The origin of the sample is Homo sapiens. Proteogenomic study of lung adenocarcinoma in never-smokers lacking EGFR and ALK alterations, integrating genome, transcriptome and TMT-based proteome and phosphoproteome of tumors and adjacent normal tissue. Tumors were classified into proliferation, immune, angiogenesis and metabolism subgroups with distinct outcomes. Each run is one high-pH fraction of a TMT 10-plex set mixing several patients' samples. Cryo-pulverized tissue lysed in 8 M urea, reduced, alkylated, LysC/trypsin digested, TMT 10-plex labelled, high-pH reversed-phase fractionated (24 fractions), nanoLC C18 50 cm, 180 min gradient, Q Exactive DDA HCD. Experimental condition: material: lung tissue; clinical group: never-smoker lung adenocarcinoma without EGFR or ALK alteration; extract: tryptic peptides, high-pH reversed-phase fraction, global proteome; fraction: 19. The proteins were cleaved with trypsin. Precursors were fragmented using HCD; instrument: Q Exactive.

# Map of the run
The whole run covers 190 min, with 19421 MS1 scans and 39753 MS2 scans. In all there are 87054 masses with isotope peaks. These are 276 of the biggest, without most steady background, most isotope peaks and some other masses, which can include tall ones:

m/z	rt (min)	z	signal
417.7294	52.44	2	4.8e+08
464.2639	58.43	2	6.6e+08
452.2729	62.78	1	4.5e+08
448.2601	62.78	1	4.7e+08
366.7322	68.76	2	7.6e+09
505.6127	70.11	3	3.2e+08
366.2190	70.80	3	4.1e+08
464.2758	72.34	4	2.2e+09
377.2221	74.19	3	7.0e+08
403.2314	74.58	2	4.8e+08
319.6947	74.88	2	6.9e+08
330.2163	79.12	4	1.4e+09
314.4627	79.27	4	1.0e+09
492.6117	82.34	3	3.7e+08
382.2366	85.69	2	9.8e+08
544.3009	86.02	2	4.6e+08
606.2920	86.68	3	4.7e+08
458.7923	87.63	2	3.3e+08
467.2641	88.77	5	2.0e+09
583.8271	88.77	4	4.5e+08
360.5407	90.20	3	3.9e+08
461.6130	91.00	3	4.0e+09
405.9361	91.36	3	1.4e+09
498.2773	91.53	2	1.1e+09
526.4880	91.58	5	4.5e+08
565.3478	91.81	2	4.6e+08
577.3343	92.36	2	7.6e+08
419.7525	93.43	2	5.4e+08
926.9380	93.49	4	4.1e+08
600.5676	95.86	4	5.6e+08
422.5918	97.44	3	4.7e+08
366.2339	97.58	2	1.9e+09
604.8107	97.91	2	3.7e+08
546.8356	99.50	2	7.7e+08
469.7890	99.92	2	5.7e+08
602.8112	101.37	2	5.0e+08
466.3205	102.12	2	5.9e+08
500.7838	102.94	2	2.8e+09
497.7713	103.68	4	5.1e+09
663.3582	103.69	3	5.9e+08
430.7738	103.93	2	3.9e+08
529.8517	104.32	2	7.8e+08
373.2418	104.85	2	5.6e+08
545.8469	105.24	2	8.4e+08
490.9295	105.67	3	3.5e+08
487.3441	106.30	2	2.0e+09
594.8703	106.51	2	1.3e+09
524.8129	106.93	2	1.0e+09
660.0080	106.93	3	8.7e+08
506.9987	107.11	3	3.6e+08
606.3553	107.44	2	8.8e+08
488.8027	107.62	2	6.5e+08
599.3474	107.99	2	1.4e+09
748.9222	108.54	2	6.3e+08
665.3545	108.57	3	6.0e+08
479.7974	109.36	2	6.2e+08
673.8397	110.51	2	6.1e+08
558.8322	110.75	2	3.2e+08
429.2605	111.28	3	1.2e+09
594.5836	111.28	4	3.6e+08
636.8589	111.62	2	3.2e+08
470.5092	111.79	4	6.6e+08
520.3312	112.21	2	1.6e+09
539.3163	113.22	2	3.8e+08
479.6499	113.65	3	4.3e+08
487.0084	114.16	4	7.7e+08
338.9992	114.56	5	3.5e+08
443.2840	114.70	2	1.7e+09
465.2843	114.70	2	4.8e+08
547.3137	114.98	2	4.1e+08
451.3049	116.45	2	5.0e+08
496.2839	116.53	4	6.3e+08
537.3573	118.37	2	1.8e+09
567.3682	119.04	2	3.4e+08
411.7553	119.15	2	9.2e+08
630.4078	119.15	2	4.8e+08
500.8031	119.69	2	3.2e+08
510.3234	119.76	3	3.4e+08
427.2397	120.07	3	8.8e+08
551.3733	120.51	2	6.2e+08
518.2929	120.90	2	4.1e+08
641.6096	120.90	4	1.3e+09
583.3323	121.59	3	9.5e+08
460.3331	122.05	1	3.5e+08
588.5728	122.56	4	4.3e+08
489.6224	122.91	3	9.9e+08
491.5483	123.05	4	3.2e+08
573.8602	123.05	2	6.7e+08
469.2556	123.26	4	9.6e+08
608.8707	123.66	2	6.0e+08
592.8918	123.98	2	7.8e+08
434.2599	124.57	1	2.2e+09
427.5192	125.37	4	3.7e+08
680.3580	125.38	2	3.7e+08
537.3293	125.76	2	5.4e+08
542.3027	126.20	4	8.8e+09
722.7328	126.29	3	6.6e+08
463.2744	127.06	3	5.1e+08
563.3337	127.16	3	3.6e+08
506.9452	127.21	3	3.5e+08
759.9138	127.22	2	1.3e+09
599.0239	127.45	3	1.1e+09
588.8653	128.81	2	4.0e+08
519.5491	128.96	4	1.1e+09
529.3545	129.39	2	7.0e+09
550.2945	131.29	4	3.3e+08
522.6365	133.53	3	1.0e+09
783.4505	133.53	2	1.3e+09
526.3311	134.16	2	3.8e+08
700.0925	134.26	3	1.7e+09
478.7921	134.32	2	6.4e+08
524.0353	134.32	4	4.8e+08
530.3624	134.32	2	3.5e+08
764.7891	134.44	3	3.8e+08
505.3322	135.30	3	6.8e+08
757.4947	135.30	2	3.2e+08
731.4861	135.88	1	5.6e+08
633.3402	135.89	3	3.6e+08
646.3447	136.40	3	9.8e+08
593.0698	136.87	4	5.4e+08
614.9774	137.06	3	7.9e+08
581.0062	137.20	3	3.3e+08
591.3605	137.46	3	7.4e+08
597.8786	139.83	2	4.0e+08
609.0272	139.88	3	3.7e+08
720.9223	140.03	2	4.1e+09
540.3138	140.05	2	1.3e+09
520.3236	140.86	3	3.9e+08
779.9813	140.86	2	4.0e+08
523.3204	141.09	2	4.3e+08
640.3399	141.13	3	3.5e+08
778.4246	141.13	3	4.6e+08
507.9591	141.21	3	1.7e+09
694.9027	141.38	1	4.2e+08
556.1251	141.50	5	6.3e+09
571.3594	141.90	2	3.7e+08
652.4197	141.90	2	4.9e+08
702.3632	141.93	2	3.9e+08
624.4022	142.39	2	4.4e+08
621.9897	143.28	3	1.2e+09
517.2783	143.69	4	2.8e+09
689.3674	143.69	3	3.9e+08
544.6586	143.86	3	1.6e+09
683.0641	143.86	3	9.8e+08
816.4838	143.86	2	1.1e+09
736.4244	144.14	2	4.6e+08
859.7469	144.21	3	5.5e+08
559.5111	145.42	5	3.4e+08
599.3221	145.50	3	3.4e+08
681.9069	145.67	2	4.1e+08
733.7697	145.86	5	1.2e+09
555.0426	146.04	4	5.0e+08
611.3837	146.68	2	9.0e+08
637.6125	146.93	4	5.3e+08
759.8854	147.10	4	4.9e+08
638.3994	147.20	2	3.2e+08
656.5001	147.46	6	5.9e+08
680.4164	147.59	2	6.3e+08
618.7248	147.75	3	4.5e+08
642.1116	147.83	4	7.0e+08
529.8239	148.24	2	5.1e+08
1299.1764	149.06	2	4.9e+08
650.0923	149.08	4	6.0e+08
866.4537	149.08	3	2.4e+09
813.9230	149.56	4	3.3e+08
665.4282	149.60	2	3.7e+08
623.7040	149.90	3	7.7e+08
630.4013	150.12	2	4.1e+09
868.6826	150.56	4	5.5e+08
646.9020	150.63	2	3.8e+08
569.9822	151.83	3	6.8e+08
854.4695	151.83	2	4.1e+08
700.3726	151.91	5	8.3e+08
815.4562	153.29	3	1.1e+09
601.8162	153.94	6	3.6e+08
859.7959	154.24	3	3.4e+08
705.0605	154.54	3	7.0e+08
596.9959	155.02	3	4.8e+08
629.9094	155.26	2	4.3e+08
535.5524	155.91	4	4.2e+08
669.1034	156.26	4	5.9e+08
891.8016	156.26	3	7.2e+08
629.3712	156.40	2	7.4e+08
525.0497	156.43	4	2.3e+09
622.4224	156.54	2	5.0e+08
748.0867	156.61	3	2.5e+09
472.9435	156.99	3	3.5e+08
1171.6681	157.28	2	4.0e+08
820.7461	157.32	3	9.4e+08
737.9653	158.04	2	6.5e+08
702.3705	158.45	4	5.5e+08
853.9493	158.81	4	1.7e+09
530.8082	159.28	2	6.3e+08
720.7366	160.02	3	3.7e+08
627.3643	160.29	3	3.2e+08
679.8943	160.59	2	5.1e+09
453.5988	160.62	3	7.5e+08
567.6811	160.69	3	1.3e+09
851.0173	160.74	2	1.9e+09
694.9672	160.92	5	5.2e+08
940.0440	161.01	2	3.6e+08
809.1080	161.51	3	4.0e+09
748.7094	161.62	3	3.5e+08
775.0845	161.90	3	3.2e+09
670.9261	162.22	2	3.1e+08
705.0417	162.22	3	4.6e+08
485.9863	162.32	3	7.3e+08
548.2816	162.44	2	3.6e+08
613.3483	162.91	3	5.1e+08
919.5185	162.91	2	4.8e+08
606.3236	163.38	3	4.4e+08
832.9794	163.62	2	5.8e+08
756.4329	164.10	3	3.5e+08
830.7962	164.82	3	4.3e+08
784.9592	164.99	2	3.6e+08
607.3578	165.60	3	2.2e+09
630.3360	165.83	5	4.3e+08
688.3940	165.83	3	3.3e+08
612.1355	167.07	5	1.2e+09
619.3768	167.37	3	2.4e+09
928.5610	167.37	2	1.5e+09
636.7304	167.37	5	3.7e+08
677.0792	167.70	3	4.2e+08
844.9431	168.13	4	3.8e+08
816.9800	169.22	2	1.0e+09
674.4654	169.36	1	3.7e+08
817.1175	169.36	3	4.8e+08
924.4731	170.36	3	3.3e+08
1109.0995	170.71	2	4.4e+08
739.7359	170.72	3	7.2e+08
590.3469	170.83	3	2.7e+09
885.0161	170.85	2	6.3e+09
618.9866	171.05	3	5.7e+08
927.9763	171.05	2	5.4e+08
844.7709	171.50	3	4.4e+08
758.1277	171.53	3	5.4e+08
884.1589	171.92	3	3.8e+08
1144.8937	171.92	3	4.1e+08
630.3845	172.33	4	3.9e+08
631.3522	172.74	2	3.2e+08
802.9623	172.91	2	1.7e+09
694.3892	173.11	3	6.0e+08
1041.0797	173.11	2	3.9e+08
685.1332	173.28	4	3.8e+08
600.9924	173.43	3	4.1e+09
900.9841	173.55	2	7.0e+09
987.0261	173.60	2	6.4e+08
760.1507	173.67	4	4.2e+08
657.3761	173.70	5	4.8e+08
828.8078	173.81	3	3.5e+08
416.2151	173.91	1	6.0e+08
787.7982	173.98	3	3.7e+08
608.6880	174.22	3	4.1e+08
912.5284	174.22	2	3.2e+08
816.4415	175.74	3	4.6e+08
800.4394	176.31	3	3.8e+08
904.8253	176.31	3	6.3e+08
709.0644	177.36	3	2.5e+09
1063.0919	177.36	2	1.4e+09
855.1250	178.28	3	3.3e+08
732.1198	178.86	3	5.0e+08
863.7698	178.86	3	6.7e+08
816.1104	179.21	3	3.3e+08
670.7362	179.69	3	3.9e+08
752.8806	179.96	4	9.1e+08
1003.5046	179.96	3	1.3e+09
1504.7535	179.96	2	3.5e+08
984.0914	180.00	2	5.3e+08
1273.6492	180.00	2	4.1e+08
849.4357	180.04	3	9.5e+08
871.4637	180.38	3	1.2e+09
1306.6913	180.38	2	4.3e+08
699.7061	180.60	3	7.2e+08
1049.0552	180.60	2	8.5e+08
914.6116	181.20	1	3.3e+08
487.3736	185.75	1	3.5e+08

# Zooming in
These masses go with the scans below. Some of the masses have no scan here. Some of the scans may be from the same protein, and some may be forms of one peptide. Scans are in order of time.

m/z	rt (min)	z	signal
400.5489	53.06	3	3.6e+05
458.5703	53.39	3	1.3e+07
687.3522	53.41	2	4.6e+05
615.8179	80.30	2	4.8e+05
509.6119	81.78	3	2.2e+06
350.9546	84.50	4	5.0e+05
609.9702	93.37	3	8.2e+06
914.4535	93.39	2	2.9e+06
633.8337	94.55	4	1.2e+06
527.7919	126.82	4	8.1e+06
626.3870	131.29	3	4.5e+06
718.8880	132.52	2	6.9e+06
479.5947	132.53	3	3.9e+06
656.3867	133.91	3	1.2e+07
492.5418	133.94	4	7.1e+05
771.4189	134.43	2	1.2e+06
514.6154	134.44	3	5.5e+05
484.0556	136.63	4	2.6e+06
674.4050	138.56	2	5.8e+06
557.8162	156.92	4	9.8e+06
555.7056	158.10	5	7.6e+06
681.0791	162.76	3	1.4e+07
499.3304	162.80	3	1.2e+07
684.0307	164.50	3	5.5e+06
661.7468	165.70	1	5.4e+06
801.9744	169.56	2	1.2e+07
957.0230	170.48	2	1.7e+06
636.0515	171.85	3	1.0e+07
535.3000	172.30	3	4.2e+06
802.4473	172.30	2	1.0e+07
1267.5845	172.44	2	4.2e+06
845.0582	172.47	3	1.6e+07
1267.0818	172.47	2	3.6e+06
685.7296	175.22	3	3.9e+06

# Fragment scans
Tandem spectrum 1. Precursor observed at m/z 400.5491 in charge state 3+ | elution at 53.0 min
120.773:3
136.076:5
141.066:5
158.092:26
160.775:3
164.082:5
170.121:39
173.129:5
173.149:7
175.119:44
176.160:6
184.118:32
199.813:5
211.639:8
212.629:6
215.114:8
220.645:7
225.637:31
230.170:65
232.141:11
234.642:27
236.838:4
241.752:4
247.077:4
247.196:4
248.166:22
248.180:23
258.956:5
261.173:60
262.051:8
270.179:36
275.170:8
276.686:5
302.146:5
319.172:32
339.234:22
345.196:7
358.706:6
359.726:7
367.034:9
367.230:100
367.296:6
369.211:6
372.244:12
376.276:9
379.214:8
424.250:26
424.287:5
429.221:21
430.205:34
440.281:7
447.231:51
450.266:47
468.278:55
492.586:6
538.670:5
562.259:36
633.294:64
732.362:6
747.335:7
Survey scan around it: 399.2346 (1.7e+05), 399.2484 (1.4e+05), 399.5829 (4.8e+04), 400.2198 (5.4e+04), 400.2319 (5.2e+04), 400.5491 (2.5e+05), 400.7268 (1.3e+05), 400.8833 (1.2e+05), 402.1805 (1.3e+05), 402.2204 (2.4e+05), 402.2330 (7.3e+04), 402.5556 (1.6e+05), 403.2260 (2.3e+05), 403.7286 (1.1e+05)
Call: [+229.1629]-HTVADQSGR
Conf.: 99%
From: Uncharacterized protein KIAA1671 (KIAA1671, Q9BY89)
Peak annotations: 175.119 y1, 232.141 y2, 319.172 y3, 447.231 y4, 562.259 y5, 633.294 y6, 732.362 y7, 367.230 b1, 184.118 b1 2+, 468.278 b2, 234.642 b2 2+, 158.092 y1-NH3, 215.114 y2-NH3, 302.146 y3-NH3, 429.221 y4-H2O, 430.205 y4-NH3, 450.266 b2-H2O, 225.637 b2-H2O 2+, 275.170 b3-H2O 2+, 339.234 a1, 440.281 a2, 230.170 intact tag

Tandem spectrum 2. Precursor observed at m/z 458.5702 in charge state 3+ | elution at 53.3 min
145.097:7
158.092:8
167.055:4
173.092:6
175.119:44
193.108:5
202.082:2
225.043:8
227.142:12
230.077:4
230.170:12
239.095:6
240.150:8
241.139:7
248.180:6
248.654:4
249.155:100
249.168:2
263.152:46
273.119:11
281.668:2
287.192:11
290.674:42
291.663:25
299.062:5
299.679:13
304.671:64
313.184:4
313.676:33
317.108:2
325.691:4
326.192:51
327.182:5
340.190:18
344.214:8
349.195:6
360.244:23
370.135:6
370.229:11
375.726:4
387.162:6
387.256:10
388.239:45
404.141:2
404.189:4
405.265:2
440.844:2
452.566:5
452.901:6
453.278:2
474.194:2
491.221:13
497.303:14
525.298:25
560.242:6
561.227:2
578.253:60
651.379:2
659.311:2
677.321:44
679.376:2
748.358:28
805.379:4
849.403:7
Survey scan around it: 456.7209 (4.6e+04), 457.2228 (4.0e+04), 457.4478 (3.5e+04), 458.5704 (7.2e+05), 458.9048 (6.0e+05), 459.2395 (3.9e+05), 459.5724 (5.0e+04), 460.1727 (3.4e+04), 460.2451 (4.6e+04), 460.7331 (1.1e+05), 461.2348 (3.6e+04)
Call: [+229.1629]-GTHTAVSSNDR
Conf.: 99%
From: Endoplasmic reticulum aminopeptidase 1 (ERAP1, Q9NZ08)
Peak annotations: 175.119 y1, 404.189 y3, 491.221 y4, 578.253 y5, 677.321 y6, 748.358 y7, 849.403 y8, 287.192 b1, 388.239 b2, 525.298 b3, 263.152 b3 2+, 313.676 b4 2+, 349.195 b5 2+, 158.092 y1-NH3, 273.119 y2-NH3, 387.162 y3-NH3, 474.194 y4-NH3, 560.242 y5-H2O, 561.227 y5-NH3, 659.311 y6-H2O, 370.229 b2-H2O, 304.671 b4-H2O 2+, 679.376 b5-H2O, 340.190 b5-H2O 2+, 360.244 a2, 497.303 a3, 452.566 parent-H2O 3+, 145.097 TA-CO internal, 173.092 TA internal, 202.082 SN internal, 230.077 ND internal, 317.108 SND internal, 404.141 SSND internal, 230.170 intact tag, 452.901 parent-H2O 3+ M+1

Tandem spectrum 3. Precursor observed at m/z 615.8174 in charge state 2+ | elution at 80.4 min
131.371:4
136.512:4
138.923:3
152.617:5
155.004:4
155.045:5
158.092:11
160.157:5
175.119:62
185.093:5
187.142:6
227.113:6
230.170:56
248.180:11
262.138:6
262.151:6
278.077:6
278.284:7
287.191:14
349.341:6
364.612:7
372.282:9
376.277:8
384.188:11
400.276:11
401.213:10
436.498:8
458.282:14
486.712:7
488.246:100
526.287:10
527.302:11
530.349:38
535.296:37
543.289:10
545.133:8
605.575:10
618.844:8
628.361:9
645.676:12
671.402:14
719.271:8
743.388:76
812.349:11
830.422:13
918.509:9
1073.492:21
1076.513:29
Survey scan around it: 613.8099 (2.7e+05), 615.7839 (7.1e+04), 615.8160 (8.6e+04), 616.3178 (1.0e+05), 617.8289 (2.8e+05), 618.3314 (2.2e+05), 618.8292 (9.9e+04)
Call: [+229.1629]-GLNNDSPER
Conf.: 98%
From: SLIT-ROBO Rho GTPase-activating protein 1 (SRGAP1, Q7Z6B7)
Peak annotations: 175.119 y1, 401.213 y3, 488.246 y4, 287.191 b1, 400.276 b2, 628.361 b4, 743.388 b5, 830.422 b6, 158.092 y1-NH3, 384.188 y3-NH3, 372.282 a2, 185.093 SP internal, 230.170 intact tag

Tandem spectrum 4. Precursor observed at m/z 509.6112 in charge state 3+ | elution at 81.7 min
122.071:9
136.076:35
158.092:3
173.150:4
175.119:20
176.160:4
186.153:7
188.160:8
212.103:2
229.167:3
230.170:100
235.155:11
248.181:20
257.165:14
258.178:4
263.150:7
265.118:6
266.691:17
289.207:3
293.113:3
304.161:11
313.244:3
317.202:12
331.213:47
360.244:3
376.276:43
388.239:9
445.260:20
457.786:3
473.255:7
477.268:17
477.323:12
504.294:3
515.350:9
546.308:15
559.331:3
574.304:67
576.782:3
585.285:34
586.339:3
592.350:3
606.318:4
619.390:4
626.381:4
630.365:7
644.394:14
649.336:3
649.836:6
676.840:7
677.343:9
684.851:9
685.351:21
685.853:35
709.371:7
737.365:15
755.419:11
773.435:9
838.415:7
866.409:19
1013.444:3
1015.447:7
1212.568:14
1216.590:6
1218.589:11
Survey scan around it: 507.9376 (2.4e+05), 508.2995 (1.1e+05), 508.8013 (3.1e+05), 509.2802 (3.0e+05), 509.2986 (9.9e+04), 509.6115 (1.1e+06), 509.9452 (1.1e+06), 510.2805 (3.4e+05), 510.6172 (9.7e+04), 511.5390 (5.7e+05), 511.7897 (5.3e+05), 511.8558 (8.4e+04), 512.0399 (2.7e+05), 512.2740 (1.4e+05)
Call: [+229.1629]-SAGEYEERK[+229.1629]
Conf.: 99%
From: Smoothelin (SMTN, P53814)
Peak annotations: 376.276 y1, 266.691 y2 2+, 331.213 y3 2+, 477.268 y5 2+, 317.202 b1, 388.239 b2, 445.260 b3, 574.304 b4, 737.365 b5, 866.409 b6, 515.350 y2-NH3, 258.178 y2-NH3 2+, 644.394 y3-NH3, 773.435 y4-NH3, 289.207 a1, 360.244 a2, 546.308 a4, 709.371 a5, 838.415 a6, 265.118 EY-CO internal, 293.113 EY internal, 136.076 imm Y, 230.170 intact tag

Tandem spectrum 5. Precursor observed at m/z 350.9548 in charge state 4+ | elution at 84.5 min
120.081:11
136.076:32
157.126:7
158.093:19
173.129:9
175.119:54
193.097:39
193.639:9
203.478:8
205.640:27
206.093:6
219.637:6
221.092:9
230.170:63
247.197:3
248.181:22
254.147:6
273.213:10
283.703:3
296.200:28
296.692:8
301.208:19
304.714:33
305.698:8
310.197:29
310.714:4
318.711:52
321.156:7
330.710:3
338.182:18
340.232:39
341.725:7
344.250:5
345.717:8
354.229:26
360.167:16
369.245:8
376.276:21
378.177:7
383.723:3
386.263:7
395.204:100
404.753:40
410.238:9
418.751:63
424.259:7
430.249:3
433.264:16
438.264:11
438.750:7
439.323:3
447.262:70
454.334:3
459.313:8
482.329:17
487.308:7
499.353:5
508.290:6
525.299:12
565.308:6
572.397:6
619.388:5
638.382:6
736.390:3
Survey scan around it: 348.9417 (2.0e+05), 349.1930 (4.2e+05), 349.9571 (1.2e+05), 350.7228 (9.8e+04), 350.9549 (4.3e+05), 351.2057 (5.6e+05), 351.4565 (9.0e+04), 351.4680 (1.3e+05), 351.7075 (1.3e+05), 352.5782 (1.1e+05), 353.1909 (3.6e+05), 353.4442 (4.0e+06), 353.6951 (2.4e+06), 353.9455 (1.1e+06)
Call: [+229.1629]-RIHAEGLGYR
Conf.: 99%
From: Xylulose kinase (XYLB, O75191)
Peak annotations: 175.119 y1, 338.182 y2, 395.204 y3, 508.290 y4, 565.308 y5, 193.639 b1 2+, 499.353 b2, 318.711 b3 2+, 354.229 b4 2+, 418.751 b5 2+, 447.262 b6 2+, 158.093 y1-NH3, 321.156 y2-NH3, 378.177 y3-NH3, 482.329 b2-NH3, 619.388 b3-NH3, 310.197 b3-NH3 2+, 345.717 b4-NH3 2+, 410.238 b5-NH3 2+, 438.750 b6-NH3 2+, 193.097 GY-CO internal, 221.092 GY internal, 136.076 imm Y, 230.170 intact tag

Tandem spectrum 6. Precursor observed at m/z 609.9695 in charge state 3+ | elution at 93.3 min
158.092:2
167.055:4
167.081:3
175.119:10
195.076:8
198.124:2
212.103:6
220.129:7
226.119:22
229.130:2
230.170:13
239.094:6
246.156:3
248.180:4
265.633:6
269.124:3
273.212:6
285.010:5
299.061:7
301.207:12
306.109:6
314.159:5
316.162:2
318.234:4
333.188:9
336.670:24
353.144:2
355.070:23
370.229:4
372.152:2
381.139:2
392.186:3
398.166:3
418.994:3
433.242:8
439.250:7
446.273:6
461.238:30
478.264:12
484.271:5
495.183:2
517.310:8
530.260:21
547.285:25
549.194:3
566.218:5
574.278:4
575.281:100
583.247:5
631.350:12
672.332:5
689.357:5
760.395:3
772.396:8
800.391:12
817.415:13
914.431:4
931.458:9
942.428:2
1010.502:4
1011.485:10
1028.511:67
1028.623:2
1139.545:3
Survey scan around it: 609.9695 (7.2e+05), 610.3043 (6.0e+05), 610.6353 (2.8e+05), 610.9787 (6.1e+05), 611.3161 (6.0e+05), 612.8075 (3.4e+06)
Call: [+229.1629]-AC[+57.0215]NPQPNGENAISAR
Conf.: 99%
From: Putative phospholipase B-like 2 (PLBD2, Q8NHP8)
Peak annotations: 175.119 y1, 246.156 y2, 333.188 y3, 446.273 y4, 517.310 y5, 631.350 y6, 760.395 y7, 817.415 y8, 931.458 y9, 1028.511 y10, 301.207 b1, 461.238 b2, 575.281 b3, 672.332 b4, 800.391 b5, 1011.485 b7, 158.092 y1-NH3, 229.130 y2-NH3, 316.162 y3-NH3, 914.431 y9-NH3, 1010.502 y10-H2O, 1139.545 y11-NH3, 273.212 a1, 433.242 a2, 547.285 a3, 772.396 a5, 198.124 PQ-CO internal, 212.103 NP internal, 226.119 PQ internal, 269.124 PNG internal, 372.152 GENA internal, 398.166 PNGE internal, 583.247 PNGENA internal, 230.170 intact tag

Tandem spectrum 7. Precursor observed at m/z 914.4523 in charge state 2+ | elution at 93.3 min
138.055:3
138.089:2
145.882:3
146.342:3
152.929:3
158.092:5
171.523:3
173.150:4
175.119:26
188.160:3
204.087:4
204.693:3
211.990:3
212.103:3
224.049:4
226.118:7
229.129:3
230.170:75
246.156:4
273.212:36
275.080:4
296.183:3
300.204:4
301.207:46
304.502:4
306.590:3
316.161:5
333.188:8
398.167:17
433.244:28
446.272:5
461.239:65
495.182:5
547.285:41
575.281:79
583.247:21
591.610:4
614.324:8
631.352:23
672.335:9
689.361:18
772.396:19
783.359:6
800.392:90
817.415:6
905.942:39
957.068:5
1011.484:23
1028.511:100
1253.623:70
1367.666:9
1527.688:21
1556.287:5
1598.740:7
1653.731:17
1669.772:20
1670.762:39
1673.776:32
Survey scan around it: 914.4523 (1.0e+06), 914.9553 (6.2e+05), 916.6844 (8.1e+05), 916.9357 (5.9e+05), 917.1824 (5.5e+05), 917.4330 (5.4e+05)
The same neutral mass as scan 6, in a different charge state and at about the same time. The peaks in common include that scan's b7, y1, y2, y3, y4, y6, y8 and y10.
Call: [+229.1629]-AC[+57.0215]NPQPNGENAISAR
Conf.: 99%
From: Putative phospholipase B-like 2 (PLBD2, Q8NHP8)
Peak annotations: 175.119 y1, 246.156 y2, 333.188 y3, 446.272 y4, 631.352 y6, 817.415 y8, 1028.511 y10, 1253.623 y12, 1367.666 y13, 1527.688 y14, 301.207 b1, 461.239 b2, 575.281 b3, 672.335 b4, 800.392 b5, 1011.484 b7, 158.092 y1-NH3, 229.129 y2-NH3, 316.161 y3-NH3, 614.324 y6-NH3, 783.359 b5-NH3, 273.212 a1, 433.244 a2, 547.285 a3, 772.396 a5, 905.942 parent-NH3 2+, 212.103 NP internal, 226.118 PQ internal, 275.080 C[+57.0215]N internal, 398.167 PNGE internal, 583.247 PNGENA internal, 230.170 intact tag

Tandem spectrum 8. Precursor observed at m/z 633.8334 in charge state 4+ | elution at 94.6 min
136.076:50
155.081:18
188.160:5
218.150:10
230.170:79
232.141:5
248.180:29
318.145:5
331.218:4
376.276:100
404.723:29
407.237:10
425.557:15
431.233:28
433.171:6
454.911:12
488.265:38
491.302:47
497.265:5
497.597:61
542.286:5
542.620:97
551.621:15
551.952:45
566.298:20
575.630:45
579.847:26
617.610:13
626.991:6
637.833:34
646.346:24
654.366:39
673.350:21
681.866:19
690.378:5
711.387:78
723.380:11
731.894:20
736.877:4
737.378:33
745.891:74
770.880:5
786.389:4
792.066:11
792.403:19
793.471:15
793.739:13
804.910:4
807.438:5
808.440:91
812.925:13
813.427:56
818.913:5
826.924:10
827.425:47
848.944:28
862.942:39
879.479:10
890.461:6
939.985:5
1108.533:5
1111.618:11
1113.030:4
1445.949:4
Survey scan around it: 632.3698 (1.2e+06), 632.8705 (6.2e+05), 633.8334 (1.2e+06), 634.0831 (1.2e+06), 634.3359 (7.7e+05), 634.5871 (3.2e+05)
Call: [+229.1629]-K[+229.1629]GSC[+57.0215]ERDAQYAPGYDK[+229.1629]
Conf.: 99%
From: Complement factor B (CFB, P00751)
Peak annotations: 376.276 y1, 491.302 y2, 654.366 y3, 711.387 y4, 808.440 y5, 404.723 y5 2+, 879.479 y6, 646.346 b7 2+, 431.233 b7 3+, 681.866 b8 2+, 454.911 b8 3+, 745.891 b9 2+, 497.597 b9 3+, 827.425 b10 2+, 551.952 b10 3+, 862.942 b11 2+, 575.630 b11 3+, 939.985 b13 2+, 626.991 b13 3+, 637.833 b7-NH3 2+, 673.350 b8-NH3 2+, 737.378 b9-NH3 2+, 818.913 b10-NH3 2+, 155.081 PG internal, 318.145 PGY internal, 433.171 PGYD internal, 136.076 imm Y, 230.170 intact tag

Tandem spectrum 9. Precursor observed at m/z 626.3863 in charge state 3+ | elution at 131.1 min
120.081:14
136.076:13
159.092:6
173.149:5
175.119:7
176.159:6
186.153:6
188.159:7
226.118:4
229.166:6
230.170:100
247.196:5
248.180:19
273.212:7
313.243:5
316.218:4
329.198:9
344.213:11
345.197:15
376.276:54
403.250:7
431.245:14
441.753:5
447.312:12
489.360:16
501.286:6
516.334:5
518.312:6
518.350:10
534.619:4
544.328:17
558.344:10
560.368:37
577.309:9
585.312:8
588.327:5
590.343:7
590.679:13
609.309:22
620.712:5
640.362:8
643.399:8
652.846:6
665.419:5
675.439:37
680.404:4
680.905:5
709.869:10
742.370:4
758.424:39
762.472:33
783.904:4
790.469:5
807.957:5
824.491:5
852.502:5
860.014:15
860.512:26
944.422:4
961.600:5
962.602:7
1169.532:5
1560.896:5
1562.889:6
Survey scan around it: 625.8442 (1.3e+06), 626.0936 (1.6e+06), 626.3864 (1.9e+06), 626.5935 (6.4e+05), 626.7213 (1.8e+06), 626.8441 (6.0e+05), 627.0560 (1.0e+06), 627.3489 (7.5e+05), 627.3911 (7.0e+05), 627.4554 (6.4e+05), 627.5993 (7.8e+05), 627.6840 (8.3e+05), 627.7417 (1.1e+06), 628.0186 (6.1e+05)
Call: [+229.1629]-NSLVDK[+229.1629]PFAAK[+229.1629]
Conf.: 99%
From: Four and a half LIM domains protein 2 (FHL2, Q14192)
Peak annotations: 376.276 y1, 447.312 y2, 518.350 y3, 665.419 y4, 762.472 y5, 560.368 y6 2+, 344.213 b1, 431.245 b2, 544.328 b3, 643.399 b4, 758.424 b5, 558.344 b6 2+, 680.404 b8 2+, 316.218 a1, 403.250 a2, 516.334 a3, 620.712 parent-NH3 3+, 120.081 imm F, 230.170 intact tag, 680.905 b8 2+ M+1

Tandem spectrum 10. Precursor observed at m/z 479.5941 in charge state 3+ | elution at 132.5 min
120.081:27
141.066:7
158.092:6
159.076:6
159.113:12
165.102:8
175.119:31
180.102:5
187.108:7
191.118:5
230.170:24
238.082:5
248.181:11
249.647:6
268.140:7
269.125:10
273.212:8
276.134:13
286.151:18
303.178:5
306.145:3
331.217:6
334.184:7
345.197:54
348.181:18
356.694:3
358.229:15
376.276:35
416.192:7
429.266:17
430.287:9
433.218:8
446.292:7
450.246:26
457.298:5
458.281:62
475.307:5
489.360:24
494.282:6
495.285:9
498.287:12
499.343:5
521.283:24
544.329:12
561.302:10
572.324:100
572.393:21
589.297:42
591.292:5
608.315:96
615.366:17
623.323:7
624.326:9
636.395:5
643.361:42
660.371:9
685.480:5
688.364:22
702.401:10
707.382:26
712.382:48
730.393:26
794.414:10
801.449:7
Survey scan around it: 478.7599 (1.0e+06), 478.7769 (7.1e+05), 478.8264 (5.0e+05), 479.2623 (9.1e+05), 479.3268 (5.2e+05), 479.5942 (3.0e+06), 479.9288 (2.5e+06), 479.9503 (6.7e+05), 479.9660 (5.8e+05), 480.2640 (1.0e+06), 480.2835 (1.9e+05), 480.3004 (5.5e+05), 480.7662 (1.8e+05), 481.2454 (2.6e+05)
Call: [+229.1629]-DLNASVSAFQR
Conf.: 99%
From: V-type proton ATPase 116 kDa subunit a 3 (TCIRG1, Q13488)
Peak annotations: 175.119 y1, 303.178 y2, 450.246 y3, 521.283 y4, 608.315 y5, 707.382 y6, 794.414 y7, 345.197 b1, 458.281 b2, 572.324 b3, 643.361 b4, 730.393 b5, 158.092 y1-NH3, 286.151 y2-NH3, 433.218 y3-NH3, 591.292 y5-NH3, 712.382 b5-H2O, 430.287 a2, 544.329 a3, 615.366 a4, 702.401 a5, 141.066 AS-H2O internal, 159.076 AS internal, 159.113 SV-CO internal, 187.108 SV internal, 276.134 FQ internal, 306.145 SAF internal, 120.081 imm F, 230.170 intact tag

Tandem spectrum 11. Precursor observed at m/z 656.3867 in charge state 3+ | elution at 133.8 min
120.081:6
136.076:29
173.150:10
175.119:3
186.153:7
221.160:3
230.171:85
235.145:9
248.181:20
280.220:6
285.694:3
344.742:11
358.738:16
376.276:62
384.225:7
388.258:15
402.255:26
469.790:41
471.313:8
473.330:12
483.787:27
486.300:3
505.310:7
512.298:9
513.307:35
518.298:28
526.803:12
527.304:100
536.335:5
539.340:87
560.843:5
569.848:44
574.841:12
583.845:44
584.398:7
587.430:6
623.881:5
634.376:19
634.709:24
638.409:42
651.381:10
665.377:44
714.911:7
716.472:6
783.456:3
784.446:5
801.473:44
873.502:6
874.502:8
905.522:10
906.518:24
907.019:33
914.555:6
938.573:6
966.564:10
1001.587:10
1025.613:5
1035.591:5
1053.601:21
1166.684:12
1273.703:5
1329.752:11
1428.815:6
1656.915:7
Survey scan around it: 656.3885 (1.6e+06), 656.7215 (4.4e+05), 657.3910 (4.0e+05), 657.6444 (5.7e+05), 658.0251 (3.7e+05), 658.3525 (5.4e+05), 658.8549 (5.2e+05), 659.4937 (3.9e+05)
Call: [+229.1629]-K[+229.1629]ESYSIYVYK[+229.1629]
Conf.: 99%
From: Histone H2B type 1-J (H2BC11, P06899) (or a close relative)
Peak annotations: 376.276 y1, 539.340 y2, 638.409 y3, 801.473 y4, 914.555 y5, 1001.587 y6, 587.430 b1, 716.472 b2, 358.738 b2 2+, 402.255 b3 2+, 966.564 b4, 483.787 b4 2+, 1053.601 b5, 527.304 b5 2+, 1166.684 b6, 583.845 b6 2+, 1329.752 b7, 665.377 b7 2+, 1428.815 b8, 714.911 b8 2+, 784.446 y4-NH3, 1035.591 b5-H2O, 518.298 b5-H2O 2+, 574.841 b6-H2O 2+, 938.573 a4, 136.076 imm Y, 230.171 intact tag

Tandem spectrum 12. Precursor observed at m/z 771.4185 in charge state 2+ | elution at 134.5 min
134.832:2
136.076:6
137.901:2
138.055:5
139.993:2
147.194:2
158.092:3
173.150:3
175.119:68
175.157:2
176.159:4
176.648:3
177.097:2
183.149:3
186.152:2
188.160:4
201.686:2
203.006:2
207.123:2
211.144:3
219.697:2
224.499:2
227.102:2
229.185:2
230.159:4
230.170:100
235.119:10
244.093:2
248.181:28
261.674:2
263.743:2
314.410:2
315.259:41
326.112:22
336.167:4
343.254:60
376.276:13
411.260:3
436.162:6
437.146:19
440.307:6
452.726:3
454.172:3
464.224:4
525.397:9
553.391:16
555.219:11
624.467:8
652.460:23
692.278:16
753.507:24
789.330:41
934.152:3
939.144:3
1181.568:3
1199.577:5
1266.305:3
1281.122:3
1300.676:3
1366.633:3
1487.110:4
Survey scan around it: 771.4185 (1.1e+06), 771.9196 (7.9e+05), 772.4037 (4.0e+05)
Call: [+229.1629]-LPLVTPHTQC[+47.9847]R
Conf.: 90%
From: 26S proteasome regulatory subunit 4 (PSMC1, P62191)
Peak annotations: 175.119 y1, 326.112 y2, 454.172 y3, 555.219 y4, 692.278 y5, 789.330 y6, 1199.577 y10, 343.254 b1, 440.307 b2, 553.391 b3, 652.460 b4, 753.507 b5, 158.092 y1-NH3, 436.162 y3-H2O, 437.146 y3-NH3, 1181.568 y10-H2O, 315.259 a1, 525.397 a3, 624.467 a4, 183.149 PL-CO internal, 207.123 PH-CO internal, 211.144 PL internal, 235.119 PH internal, 336.167 TPH internal, 411.260 PLVT internal, 464.224 PHTQ internal, 230.170 intact tag

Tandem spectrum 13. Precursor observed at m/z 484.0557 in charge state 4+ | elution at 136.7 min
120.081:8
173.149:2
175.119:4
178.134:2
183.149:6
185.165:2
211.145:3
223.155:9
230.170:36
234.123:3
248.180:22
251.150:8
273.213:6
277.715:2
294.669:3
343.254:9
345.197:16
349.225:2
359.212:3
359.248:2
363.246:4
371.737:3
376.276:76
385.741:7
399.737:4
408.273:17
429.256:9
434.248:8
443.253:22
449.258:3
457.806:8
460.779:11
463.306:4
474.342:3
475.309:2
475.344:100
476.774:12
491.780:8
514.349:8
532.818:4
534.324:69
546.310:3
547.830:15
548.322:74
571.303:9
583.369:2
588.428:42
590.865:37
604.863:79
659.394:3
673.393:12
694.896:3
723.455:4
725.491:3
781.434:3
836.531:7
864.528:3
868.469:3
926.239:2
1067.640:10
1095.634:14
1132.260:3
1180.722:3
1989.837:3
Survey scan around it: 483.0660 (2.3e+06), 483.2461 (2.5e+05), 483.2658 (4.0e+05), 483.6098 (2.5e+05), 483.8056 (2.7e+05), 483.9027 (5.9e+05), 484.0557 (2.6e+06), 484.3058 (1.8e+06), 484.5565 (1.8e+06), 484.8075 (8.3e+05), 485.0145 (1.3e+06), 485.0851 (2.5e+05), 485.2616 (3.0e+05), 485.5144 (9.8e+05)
Call: [+229.1629]-DSRPLSPILHIVK[+229.1629]
Conf.: 99%
From: Protein transport protein Sec24B (SEC24B, O95487)
Peak annotations: 376.276 y1, 475.344 y2, 588.428 y3, 725.491 y4, 363.246 y4 2+, 345.197 b1, 294.669 b3 2+, 399.737 b5 2+, 443.253 b6 2+, 491.780 b7 2+, 1095.634 b8, 548.322 b8 2+, 604.863 b9 2+, 673.393 b10 2+, 359.248 y1-NH3, 571.303 b3-NH3, 781.434 b5-NH3, 868.469 b6-NH3, 434.248 b6-H2O 2+, 1067.640 a8, 183.149 PL-CO internal, 211.145 PL internal, 223.155 LH-CO internal, 251.150 LH internal, 463.306 LHIV internal, 230.170 intact tag

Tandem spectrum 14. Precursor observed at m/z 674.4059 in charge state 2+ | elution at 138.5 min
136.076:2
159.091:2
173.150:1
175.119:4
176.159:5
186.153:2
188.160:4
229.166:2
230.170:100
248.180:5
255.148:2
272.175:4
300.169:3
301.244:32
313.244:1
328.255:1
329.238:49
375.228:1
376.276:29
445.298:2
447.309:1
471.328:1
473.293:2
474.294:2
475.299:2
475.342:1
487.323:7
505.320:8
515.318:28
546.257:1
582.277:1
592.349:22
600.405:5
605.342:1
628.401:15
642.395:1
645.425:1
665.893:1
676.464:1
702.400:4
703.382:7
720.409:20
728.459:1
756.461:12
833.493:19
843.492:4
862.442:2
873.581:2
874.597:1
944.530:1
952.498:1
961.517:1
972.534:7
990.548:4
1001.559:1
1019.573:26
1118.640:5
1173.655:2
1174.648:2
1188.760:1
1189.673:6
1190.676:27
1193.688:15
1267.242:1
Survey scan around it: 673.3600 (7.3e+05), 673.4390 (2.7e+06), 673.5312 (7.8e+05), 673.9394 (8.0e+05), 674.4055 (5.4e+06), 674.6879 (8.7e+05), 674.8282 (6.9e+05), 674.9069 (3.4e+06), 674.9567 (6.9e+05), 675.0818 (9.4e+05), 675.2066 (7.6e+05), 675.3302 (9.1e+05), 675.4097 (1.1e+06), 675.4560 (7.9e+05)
Call: [+229.1629]-VWLQSEK[+229.1629]
Conf.: 99%
From: Endoplasmic reticulum aminopeptidase 1 (ERAP1, Q9NZ08)
Peak annotations: 376.276 y1, 505.320 y2, 592.349 y3, 720.409 y4, 833.493 y5, 1019.573 y6, 329.238 b1, 515.318 b2, 628.401 b3, 756.461 b4, 843.492 b5, 972.534 b6, 702.400 y4-H2O, 703.382 y4-NH3, 1001.559 y6-H2O, 301.244 a1, 487.323 a2, 600.405 a3, 665.893 parent-NH3 2+, 272.175 WL-CO internal, 300.169 WL internal, 159.091 imm W, 230.170 intact tag

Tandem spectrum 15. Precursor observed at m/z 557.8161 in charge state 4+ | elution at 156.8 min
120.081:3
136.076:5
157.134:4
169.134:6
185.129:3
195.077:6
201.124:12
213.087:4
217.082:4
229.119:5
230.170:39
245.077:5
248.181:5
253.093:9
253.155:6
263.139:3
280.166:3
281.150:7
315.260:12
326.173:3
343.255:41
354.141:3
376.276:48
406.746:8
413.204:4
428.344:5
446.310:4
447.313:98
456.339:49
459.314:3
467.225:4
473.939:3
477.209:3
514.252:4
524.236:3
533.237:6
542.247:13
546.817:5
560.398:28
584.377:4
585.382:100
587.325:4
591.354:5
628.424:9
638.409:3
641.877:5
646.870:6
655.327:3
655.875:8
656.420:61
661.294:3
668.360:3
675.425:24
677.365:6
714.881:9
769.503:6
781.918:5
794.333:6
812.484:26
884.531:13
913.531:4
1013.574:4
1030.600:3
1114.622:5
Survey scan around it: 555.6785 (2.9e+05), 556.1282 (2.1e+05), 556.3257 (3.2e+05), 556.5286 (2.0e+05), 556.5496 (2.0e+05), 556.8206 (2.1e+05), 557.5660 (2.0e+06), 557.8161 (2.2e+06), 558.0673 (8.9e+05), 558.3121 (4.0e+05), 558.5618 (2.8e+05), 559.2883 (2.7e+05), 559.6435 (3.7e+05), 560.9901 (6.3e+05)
Call: no reliable match

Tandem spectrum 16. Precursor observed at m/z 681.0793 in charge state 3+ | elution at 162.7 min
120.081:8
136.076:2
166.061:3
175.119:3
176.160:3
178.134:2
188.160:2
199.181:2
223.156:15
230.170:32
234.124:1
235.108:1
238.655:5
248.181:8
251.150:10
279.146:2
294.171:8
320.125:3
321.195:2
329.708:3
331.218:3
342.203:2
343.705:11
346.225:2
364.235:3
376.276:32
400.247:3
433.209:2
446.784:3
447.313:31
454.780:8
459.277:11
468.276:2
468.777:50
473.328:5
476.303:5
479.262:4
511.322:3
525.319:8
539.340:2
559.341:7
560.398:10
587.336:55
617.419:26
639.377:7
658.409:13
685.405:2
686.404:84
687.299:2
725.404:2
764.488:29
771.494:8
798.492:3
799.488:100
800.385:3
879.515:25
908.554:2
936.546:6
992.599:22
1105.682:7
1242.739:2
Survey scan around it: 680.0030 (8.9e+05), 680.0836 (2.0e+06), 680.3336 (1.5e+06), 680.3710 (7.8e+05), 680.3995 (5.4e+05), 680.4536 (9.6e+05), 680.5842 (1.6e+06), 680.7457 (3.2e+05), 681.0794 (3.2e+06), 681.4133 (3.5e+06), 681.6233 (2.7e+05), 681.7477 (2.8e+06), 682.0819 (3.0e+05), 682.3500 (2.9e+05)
Call: [+229.1629]-TQQVIHIIDFGLAK[+229.1629]
Conf.: 99%
From: Casein kinase I isoform gamma-3 (CSNK1G3, Q9Y6M4)
Peak annotations: 376.276 y1, 447.313 y2, 560.398 y3, 617.419 y4, 764.488 y5, 879.515 y6, 992.599 y7, 1105.682 y8, 1242.739 y9, 331.218 b1, 459.277 b2, 587.336 b3, 686.404 b4, 799.488 b5, 936.546 b6, 468.777 b6 2+, 525.319 b7 2+, 639.377 b9 2+, 559.341 a3, 658.409 a4, 771.494 a5, 908.554 a6, 223.156 IH-CO internal, 251.150 IH internal, 320.125 DFG internal, 342.203 IID internal, 364.235 IHI internal, 433.209 IDFG internal, 479.262 HIID internal, 120.081 imm F, 230.170 intact tag

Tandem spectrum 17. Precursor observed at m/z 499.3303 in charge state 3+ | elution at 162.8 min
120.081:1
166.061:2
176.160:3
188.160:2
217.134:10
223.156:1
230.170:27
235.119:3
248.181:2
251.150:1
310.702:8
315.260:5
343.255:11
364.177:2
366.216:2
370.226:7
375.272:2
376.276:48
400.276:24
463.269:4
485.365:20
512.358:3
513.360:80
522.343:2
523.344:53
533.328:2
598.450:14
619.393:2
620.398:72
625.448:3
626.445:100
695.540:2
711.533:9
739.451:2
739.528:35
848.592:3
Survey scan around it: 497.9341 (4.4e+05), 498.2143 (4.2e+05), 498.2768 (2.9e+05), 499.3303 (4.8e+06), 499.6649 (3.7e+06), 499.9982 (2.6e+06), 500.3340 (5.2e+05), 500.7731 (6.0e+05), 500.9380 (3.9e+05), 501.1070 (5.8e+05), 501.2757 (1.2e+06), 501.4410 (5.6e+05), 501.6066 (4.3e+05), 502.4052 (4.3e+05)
Call: [+229.1629]-LGLLLHPFK[+229.1629]
Conf.: 99%
From: Protein transport protein Sec24A (SEC24A, O95486)
Peak annotations: 376.276 y1, 523.344 y2, 620.398 y3, 310.702 y3 2+, 343.255 b1, 400.276 b2, 513.360 b3, 626.445 b4, 739.528 b5, 739.451 y4-H2O, 315.260 a1, 485.365 a3, 598.450 a4, 711.533 a5, 223.156 LH-CO internal, 235.119 HP internal, 251.150 LH internal, 120.081 imm F, 230.170 intact tag

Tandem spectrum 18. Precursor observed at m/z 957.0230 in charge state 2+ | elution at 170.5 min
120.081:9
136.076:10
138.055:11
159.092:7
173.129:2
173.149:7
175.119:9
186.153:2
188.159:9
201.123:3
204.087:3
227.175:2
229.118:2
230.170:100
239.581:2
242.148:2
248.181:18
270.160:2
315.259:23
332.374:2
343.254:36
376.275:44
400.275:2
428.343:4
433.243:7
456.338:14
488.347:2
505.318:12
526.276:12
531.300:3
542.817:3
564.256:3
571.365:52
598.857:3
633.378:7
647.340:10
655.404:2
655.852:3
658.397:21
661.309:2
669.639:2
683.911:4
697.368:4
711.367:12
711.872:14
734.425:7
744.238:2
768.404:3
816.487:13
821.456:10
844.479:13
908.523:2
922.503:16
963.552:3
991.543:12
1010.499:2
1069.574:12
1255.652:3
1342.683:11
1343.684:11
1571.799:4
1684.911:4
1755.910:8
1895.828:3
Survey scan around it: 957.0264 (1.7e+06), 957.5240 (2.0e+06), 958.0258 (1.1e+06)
Call: [+229.1629]-LLDSWFTSTQEK[+229.1629]
Conf.: 99%
From: Protein jagunal homolog 1 (JAGN1, Q8N5M9)
Peak annotations: 376.275 y1, 505.318 y2, 633.378 y3, 734.425 y4, 821.456 y5, 922.503 y6, 1069.574 y7, 1255.652 y8, 1342.683 y9, 343.254 b1, 456.338 b2, 571.365 b3, 658.397 b4, 844.479 b5, 991.543 b6, 315.259 a1, 428.343 a2, 816.487 a5, 963.552 a6, 201.123 LD-CO internal, 229.118 LD internal, 120.081 imm F, 159.092 imm W, 230.170 intact tag, 1343.684 y9 M+1

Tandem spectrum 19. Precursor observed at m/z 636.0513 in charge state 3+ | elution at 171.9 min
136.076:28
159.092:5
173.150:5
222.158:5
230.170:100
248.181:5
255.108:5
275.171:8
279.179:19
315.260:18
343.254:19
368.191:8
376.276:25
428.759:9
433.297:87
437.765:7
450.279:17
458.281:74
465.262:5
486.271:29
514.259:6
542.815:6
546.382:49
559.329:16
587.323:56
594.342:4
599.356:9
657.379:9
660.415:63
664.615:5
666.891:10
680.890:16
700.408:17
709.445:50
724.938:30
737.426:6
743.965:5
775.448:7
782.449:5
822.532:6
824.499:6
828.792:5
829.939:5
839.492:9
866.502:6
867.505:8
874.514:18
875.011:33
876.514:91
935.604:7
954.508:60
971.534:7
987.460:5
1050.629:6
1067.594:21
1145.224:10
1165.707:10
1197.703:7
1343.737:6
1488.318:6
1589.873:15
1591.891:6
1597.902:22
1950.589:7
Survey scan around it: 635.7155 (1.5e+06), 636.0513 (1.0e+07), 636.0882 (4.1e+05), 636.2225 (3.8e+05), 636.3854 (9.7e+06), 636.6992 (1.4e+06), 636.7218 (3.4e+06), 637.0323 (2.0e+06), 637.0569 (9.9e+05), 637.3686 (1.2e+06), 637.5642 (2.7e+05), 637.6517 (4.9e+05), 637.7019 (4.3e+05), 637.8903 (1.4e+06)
Call: [+229.1629]-IDEIRDLLYIGK[+229.1629]
Conf.: 99%
From: Complement factor B (CFB, P00751)
Peak annotations: 376.276 y1, 433.297 y2, 546.382 y3, 709.445 y4, 822.532 y5, 935.604 y6, 1050.629 y7, 660.415 y9 2+, 724.938 y10 2+, 782.449 y11 2+, 343.254 b1, 458.281 b2, 587.323 b3, 700.408 b4, 428.759 b5 2+, 971.534 b6, 486.271 b6 2+, 542.815 b7 2+, 1197.703 b8, 599.356 b8 2+, 680.890 b9 2+, 737.426 b10 2+, 954.508 b6-NH3, 1067.594 b7-NH3, 1343.737 b9-NH3, 315.260 a1, 559.329 a3, 514.259 DEIR internal, 136.076 imm Y, 230.170 intact tag

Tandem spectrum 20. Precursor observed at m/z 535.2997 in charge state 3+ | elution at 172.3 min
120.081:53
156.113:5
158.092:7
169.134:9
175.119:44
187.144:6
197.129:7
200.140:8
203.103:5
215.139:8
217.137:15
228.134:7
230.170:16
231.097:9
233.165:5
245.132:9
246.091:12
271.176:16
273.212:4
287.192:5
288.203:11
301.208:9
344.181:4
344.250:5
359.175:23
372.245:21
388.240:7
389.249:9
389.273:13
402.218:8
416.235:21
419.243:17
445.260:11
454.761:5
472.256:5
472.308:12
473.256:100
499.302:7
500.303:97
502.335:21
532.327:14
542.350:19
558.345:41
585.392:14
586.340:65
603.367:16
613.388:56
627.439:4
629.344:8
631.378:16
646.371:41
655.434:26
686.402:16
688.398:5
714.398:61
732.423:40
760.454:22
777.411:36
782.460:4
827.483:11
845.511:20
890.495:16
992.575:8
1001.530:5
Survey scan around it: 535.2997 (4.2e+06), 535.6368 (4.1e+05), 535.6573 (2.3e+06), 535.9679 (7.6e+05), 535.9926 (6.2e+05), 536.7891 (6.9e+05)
Call: [+229.1629]-GEGLQLMNLMLR
Conf.: 99%
From: Beta-catenin-like protein 1 (CTNNBL1, Q8WYA6)
Peak annotations: 175.119 y1, 288.203 y2, 419.243 y3, 532.327 y4, 646.371 y5, 777.411 y6, 890.495 y7, 287.192 b1, 416.235 b2, 473.256 b3, 586.340 b4, 714.398 b5, 827.483 b6, 158.092 y1-NH3, 271.176 y2-NH3, 402.218 y3-NH3, 629.344 y5-NH3, 1001.530 y8-NH3, 388.240 a2, 445.260 a3, 558.345 a4, 686.402 a5, 200.140 NL-CO internal, 217.137 LM-CO internal, 228.134 NL internal, 245.132 LM internal, 246.091 MN internal, 359.175 LMN internal, 472.256 LMNL internal, 230.170 intact tag
Probable co-eluting peptide: [+229.1629]-AAQIFITELTLR (3+, m/z 535.66): 372.245 b2, 389.249 y3, 500.303 b3, 502.335 y4, 613.388 b4, 631.378 y5, 732.423 y6, 760.454 b5, 845.511 y7, 992.575 y8

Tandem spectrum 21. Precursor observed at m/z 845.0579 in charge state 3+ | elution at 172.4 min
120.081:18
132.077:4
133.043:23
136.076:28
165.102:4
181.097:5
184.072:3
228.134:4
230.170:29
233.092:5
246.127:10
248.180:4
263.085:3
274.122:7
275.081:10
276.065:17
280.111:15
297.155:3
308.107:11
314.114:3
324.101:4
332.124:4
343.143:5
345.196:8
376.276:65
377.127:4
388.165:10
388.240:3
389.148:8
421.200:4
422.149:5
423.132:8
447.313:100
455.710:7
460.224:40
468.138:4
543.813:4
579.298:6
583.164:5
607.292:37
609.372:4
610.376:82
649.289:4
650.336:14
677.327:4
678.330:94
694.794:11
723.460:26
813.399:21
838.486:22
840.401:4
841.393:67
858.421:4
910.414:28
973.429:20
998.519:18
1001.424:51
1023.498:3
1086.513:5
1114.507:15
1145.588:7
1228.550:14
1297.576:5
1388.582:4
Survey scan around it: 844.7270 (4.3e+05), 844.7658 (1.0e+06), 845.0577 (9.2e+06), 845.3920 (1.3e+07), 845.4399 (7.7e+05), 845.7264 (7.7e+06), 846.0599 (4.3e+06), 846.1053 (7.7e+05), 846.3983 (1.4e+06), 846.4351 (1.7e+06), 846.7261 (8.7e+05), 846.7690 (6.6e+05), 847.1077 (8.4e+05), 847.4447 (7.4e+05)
Call: [+229.1629]-DDFAYC[+57.0215]LNC[+57.0215]FC[+57.0215]DLYAK[+229.1629]
Conf.: 99%
From: Four and a half LIM domains protein 2 (FHL2, Q14192)
Peak annotations: 376.276 y1, 447.313 y2, 610.376 y3, 723.460 y4, 838.486 y5, 998.519 y6, 1145.588 y7, 345.196 b1, 460.224 b2, 607.292 b3, 678.330 b4, 841.393 b5, 1001.424 b6, 1114.507 b7, 1228.550 b8, 1388.582 b9, 579.298 a3, 650.336 a4, 813.399 a5, 973.429 a6, 1086.513 a7, 228.134 LN internal, 246.127 C[+57.0215]L-CO internal, 274.122 C[+57.0215]L internal, 275.081 NC[+57.0215] internal, 276.065 C[+57.0215]D internal, 280.111 C[+57.0215]F-CO internal, 308.107 C[+57.0215]F internal, 324.101 YC[+57.0215] internal, 388.165 C[+57.0215]LN internal, 389.148 C[+57.0215]DL internal, 422.149 NC[+57.0215]F internal, 423.132 FC[+57.0215]D internal, 468.138 C[+57.0215]FC[+57.0215] internal, 583.164 C[+57.0215]FC[+57.0215]D internal, 120.081 imm F, 133.043 imm C(cam), 136.076 imm Y, 230.170 intact tag

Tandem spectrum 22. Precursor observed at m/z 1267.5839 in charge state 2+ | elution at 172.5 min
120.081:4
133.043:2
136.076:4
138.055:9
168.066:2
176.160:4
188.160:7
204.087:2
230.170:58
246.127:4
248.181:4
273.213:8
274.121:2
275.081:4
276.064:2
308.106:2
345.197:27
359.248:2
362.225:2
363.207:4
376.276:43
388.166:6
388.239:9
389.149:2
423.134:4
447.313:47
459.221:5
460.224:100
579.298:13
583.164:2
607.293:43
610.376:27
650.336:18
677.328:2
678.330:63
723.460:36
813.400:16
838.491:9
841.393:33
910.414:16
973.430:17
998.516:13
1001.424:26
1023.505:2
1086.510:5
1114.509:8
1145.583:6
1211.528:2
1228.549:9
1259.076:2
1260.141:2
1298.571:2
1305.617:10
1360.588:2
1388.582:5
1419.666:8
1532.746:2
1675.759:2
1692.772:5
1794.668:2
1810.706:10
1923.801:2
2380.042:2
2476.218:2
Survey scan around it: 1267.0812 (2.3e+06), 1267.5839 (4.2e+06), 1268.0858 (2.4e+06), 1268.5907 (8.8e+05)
Call: [+229.1629]-DDFAYC[+57.0215]LNC[+57.0215]FC[+57.0215]DLYAK[+229.1629] as its M+1 isotope
Conf.: 99%
From: Four and a half LIM domains protein 2 (FHL2, Q14192)
Peak annotations: 376.276 y1, 447.313 y2, 610.376 y3, 723.460 y4, 838.491 y5, 998.516 y6, 1145.583 y7, 1305.617 y8, 1419.666 y9, 1532.746 y10, 1692.772 y11, 345.197 b1, 460.224 b2, 607.293 b3, 678.330 b4, 841.393 b5, 1001.424 b6, 1114.509 b7, 1228.549 b8, 1388.582 b9, 1810.706 b12, 1923.801 b13, 359.248 y1-NH3, 1675.759 y11-NH3, 1211.528 b8-NH3, 579.298 a3, 650.336 a4, 813.400 a5, 973.430 a6, 1086.510 a7, 1360.588 a9, 246.127 C[+57.0215]L-CO internal, 274.121 C[+57.0215]L internal, 275.081 NC[+57.0215] internal, 276.064 C[+57.0215]D internal, 308.106 C[+57.0215]F internal, 388.166 C[+57.0215]LN internal, 389.149 C[+57.0215]DL internal, 423.134 FC[+57.0215]D internal, 583.164 C[+57.0215]FC[+57.0215]D internal, 120.081 imm F, 133.043 imm C(cam), 136.076 imm Y, 230.170 intact tag

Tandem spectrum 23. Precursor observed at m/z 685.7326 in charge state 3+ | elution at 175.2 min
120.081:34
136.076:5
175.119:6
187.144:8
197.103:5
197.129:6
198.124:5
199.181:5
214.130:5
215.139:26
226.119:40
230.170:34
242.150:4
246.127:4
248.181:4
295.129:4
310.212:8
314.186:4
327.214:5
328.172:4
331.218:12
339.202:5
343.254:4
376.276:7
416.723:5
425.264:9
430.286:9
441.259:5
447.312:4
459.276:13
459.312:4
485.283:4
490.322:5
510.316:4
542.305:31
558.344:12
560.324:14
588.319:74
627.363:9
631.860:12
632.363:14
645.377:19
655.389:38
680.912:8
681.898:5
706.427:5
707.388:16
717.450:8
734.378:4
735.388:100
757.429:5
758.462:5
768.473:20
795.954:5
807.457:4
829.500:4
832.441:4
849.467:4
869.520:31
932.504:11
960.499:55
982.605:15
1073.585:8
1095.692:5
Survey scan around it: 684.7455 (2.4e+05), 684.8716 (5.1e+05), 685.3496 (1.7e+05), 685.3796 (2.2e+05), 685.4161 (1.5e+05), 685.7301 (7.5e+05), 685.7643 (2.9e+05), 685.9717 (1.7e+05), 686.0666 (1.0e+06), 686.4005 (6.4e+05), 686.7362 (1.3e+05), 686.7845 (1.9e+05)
Call: [+229.1629]-TQEFPQILTLIGRNPV
Conf.: 99%
From: Endoplasmic reticulum aminopeptidase 1 (ERAP1, Q9NZ08)
Peak annotations: 215.139 y2, 485.283 y4, 542.305 y5, 655.389 y6, 768.473 y7, 869.520 y8, 982.605 y9, 1095.692 y10, 331.218 b1, 459.276 b2, 588.319 b3, 735.388 b4, 832.441 b5, 960.499 b6, 1073.585 b7, 197.129 y2-H2O, 560.324 a3, 707.388 a4, 932.504 a6, 198.124 PQ-CO internal, 214.130 GR internal, 226.119 PQ internal, 242.150 QI internal, 327.214 IGR internal, 328.172 GRN internal, 339.202 PQI internal, 441.259 IGRN internal, 120.081 imm F, 230.170 intact tag

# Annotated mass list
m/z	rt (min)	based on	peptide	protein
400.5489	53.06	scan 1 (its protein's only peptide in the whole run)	[+229.1629]-HTVADQSGR	KIAA1671 (rests on one peptide)
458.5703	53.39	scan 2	[+229.1629]-GTHTAVSSNDR	ERAP1
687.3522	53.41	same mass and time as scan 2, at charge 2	[+229.1629]-GTHTAVSSNDR	ERAP1
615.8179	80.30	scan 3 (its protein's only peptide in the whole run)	[+229.1629]-GLNNDSPER	SRGAP1 (rests on one peptide)
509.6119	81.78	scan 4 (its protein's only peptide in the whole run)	[+229.1629]-SAGEYEERK[+229.1629]	SMTN (rests on one peptide)
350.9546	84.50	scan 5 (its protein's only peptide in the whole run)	[+229.1629]-RIHAEGLGYR	XYLB (rests on one peptide)
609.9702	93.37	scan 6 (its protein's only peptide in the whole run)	[+229.1629]-AC[+57.0215]NPQPNGENAISAR	PLBD2 (rests on one peptide)
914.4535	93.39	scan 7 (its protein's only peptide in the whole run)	[+229.1629]-AC[+57.0215]NPQPNGENAISAR	PLBD2 (rests on one peptide)
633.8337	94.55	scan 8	[+229.1629]-K[+229.1629]GSC[+57.0215]ERDAQYAPGYDK[+229.1629]	CFB
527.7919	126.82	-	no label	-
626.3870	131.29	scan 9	[+229.1629]-NSLVDK[+229.1629]PFAAK[+229.1629]	FHL2
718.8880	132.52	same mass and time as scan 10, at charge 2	[+229.1629]-DLNASVSAFQR	TCIRG1
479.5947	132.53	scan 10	[+229.1629]-DLNASVSAFQR	TCIRG1
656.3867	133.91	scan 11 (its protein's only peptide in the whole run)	[+229.1629]-K[+229.1629]ESYSIYVYK[+229.1629]	H2BC11 (or a close relative) (rests on one peptide)
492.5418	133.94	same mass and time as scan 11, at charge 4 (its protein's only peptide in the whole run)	[+229.1629]-K[+229.1629]ESYSIYVYK[+229.1629]	H2BC11 (or a close relative) (rests on one peptide)
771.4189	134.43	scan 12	[+229.1629]-LPLVTPHTQC[+47.9847]R	PSMC1
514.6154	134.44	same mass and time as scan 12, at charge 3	[+229.1629]-LPLVTPHTQC[+47.9847]R	PSMC1
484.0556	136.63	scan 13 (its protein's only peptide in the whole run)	[+229.1629]-DSRPLSPILHIVK[+229.1629]	SEC24B (rests on one peptide)
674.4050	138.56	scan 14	[+229.1629]-VWLQSEK[+229.1629]	ERAP1
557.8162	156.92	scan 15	no label	-
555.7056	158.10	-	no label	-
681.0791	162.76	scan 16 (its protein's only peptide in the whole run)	[+229.1629]-TQQVIHIIDFGLAK[+229.1629]	CSNK1G3 (rests on one peptide)
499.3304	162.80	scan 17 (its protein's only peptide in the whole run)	[+229.1629]-LGLLLHPFK[+229.1629]	SEC24A (rests on one peptide)
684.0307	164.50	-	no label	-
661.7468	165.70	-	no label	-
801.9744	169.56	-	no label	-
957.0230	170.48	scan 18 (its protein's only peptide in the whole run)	[+229.1629]-LLDSWFTSTQEK[+229.1629]	JAGN1 (rests on one peptide)
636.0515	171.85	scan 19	[+229.1629]-IDEIRDLLYIGK[+229.1629]	CFB
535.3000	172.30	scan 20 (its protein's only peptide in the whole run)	[+229.1629]-GEGLQLMNLMLR	CTNNBL1 (rests on one peptide)
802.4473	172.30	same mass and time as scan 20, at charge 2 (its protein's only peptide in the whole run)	[+229.1629]-GEGLQLMNLMLR	CTNNBL1 (rests on one peptide)
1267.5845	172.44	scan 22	[+229.1629]-DDFAYC[+57.0215]LNC[+57.0215]FC[+57.0215]DLYAK[+229.1629] as its M+1 isotope	FHL2
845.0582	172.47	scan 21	[+229.1629]-DDFAYC[+57.0215]LNC[+57.0215]FC[+57.0215]DLYAK[+229.1629]	FHL2
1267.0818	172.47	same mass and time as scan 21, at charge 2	[+229.1629]-DDFAYC[+57.0215]LNC[+57.0215]FC[+57.0215]DLYAK[+229.1629]	FHL2
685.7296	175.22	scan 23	[+229.1629]-TQEFPQILTLIGRNPV	ERAP1

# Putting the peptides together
- Scans 2, 14 and 23: 3 peptides of Endoplasmic reticulum aminopeptidase 1 (ERAP1, Q9NZ08). These scans cover residues 626-636, 829-844 and 931-937 of its 941 residues.
- Scans 8 and 19: 2 peptides of Complement factor B (CFB, P00751). These scans cover residues 402-413 and 653-668 of its 764 residues.
- Scans 9, 21 and 22: 2 peptides of Four and a half LIM domains protein 2 (FHL2, Q14192). These scans cover residues 73-83 and 204-219 of its 279 residues.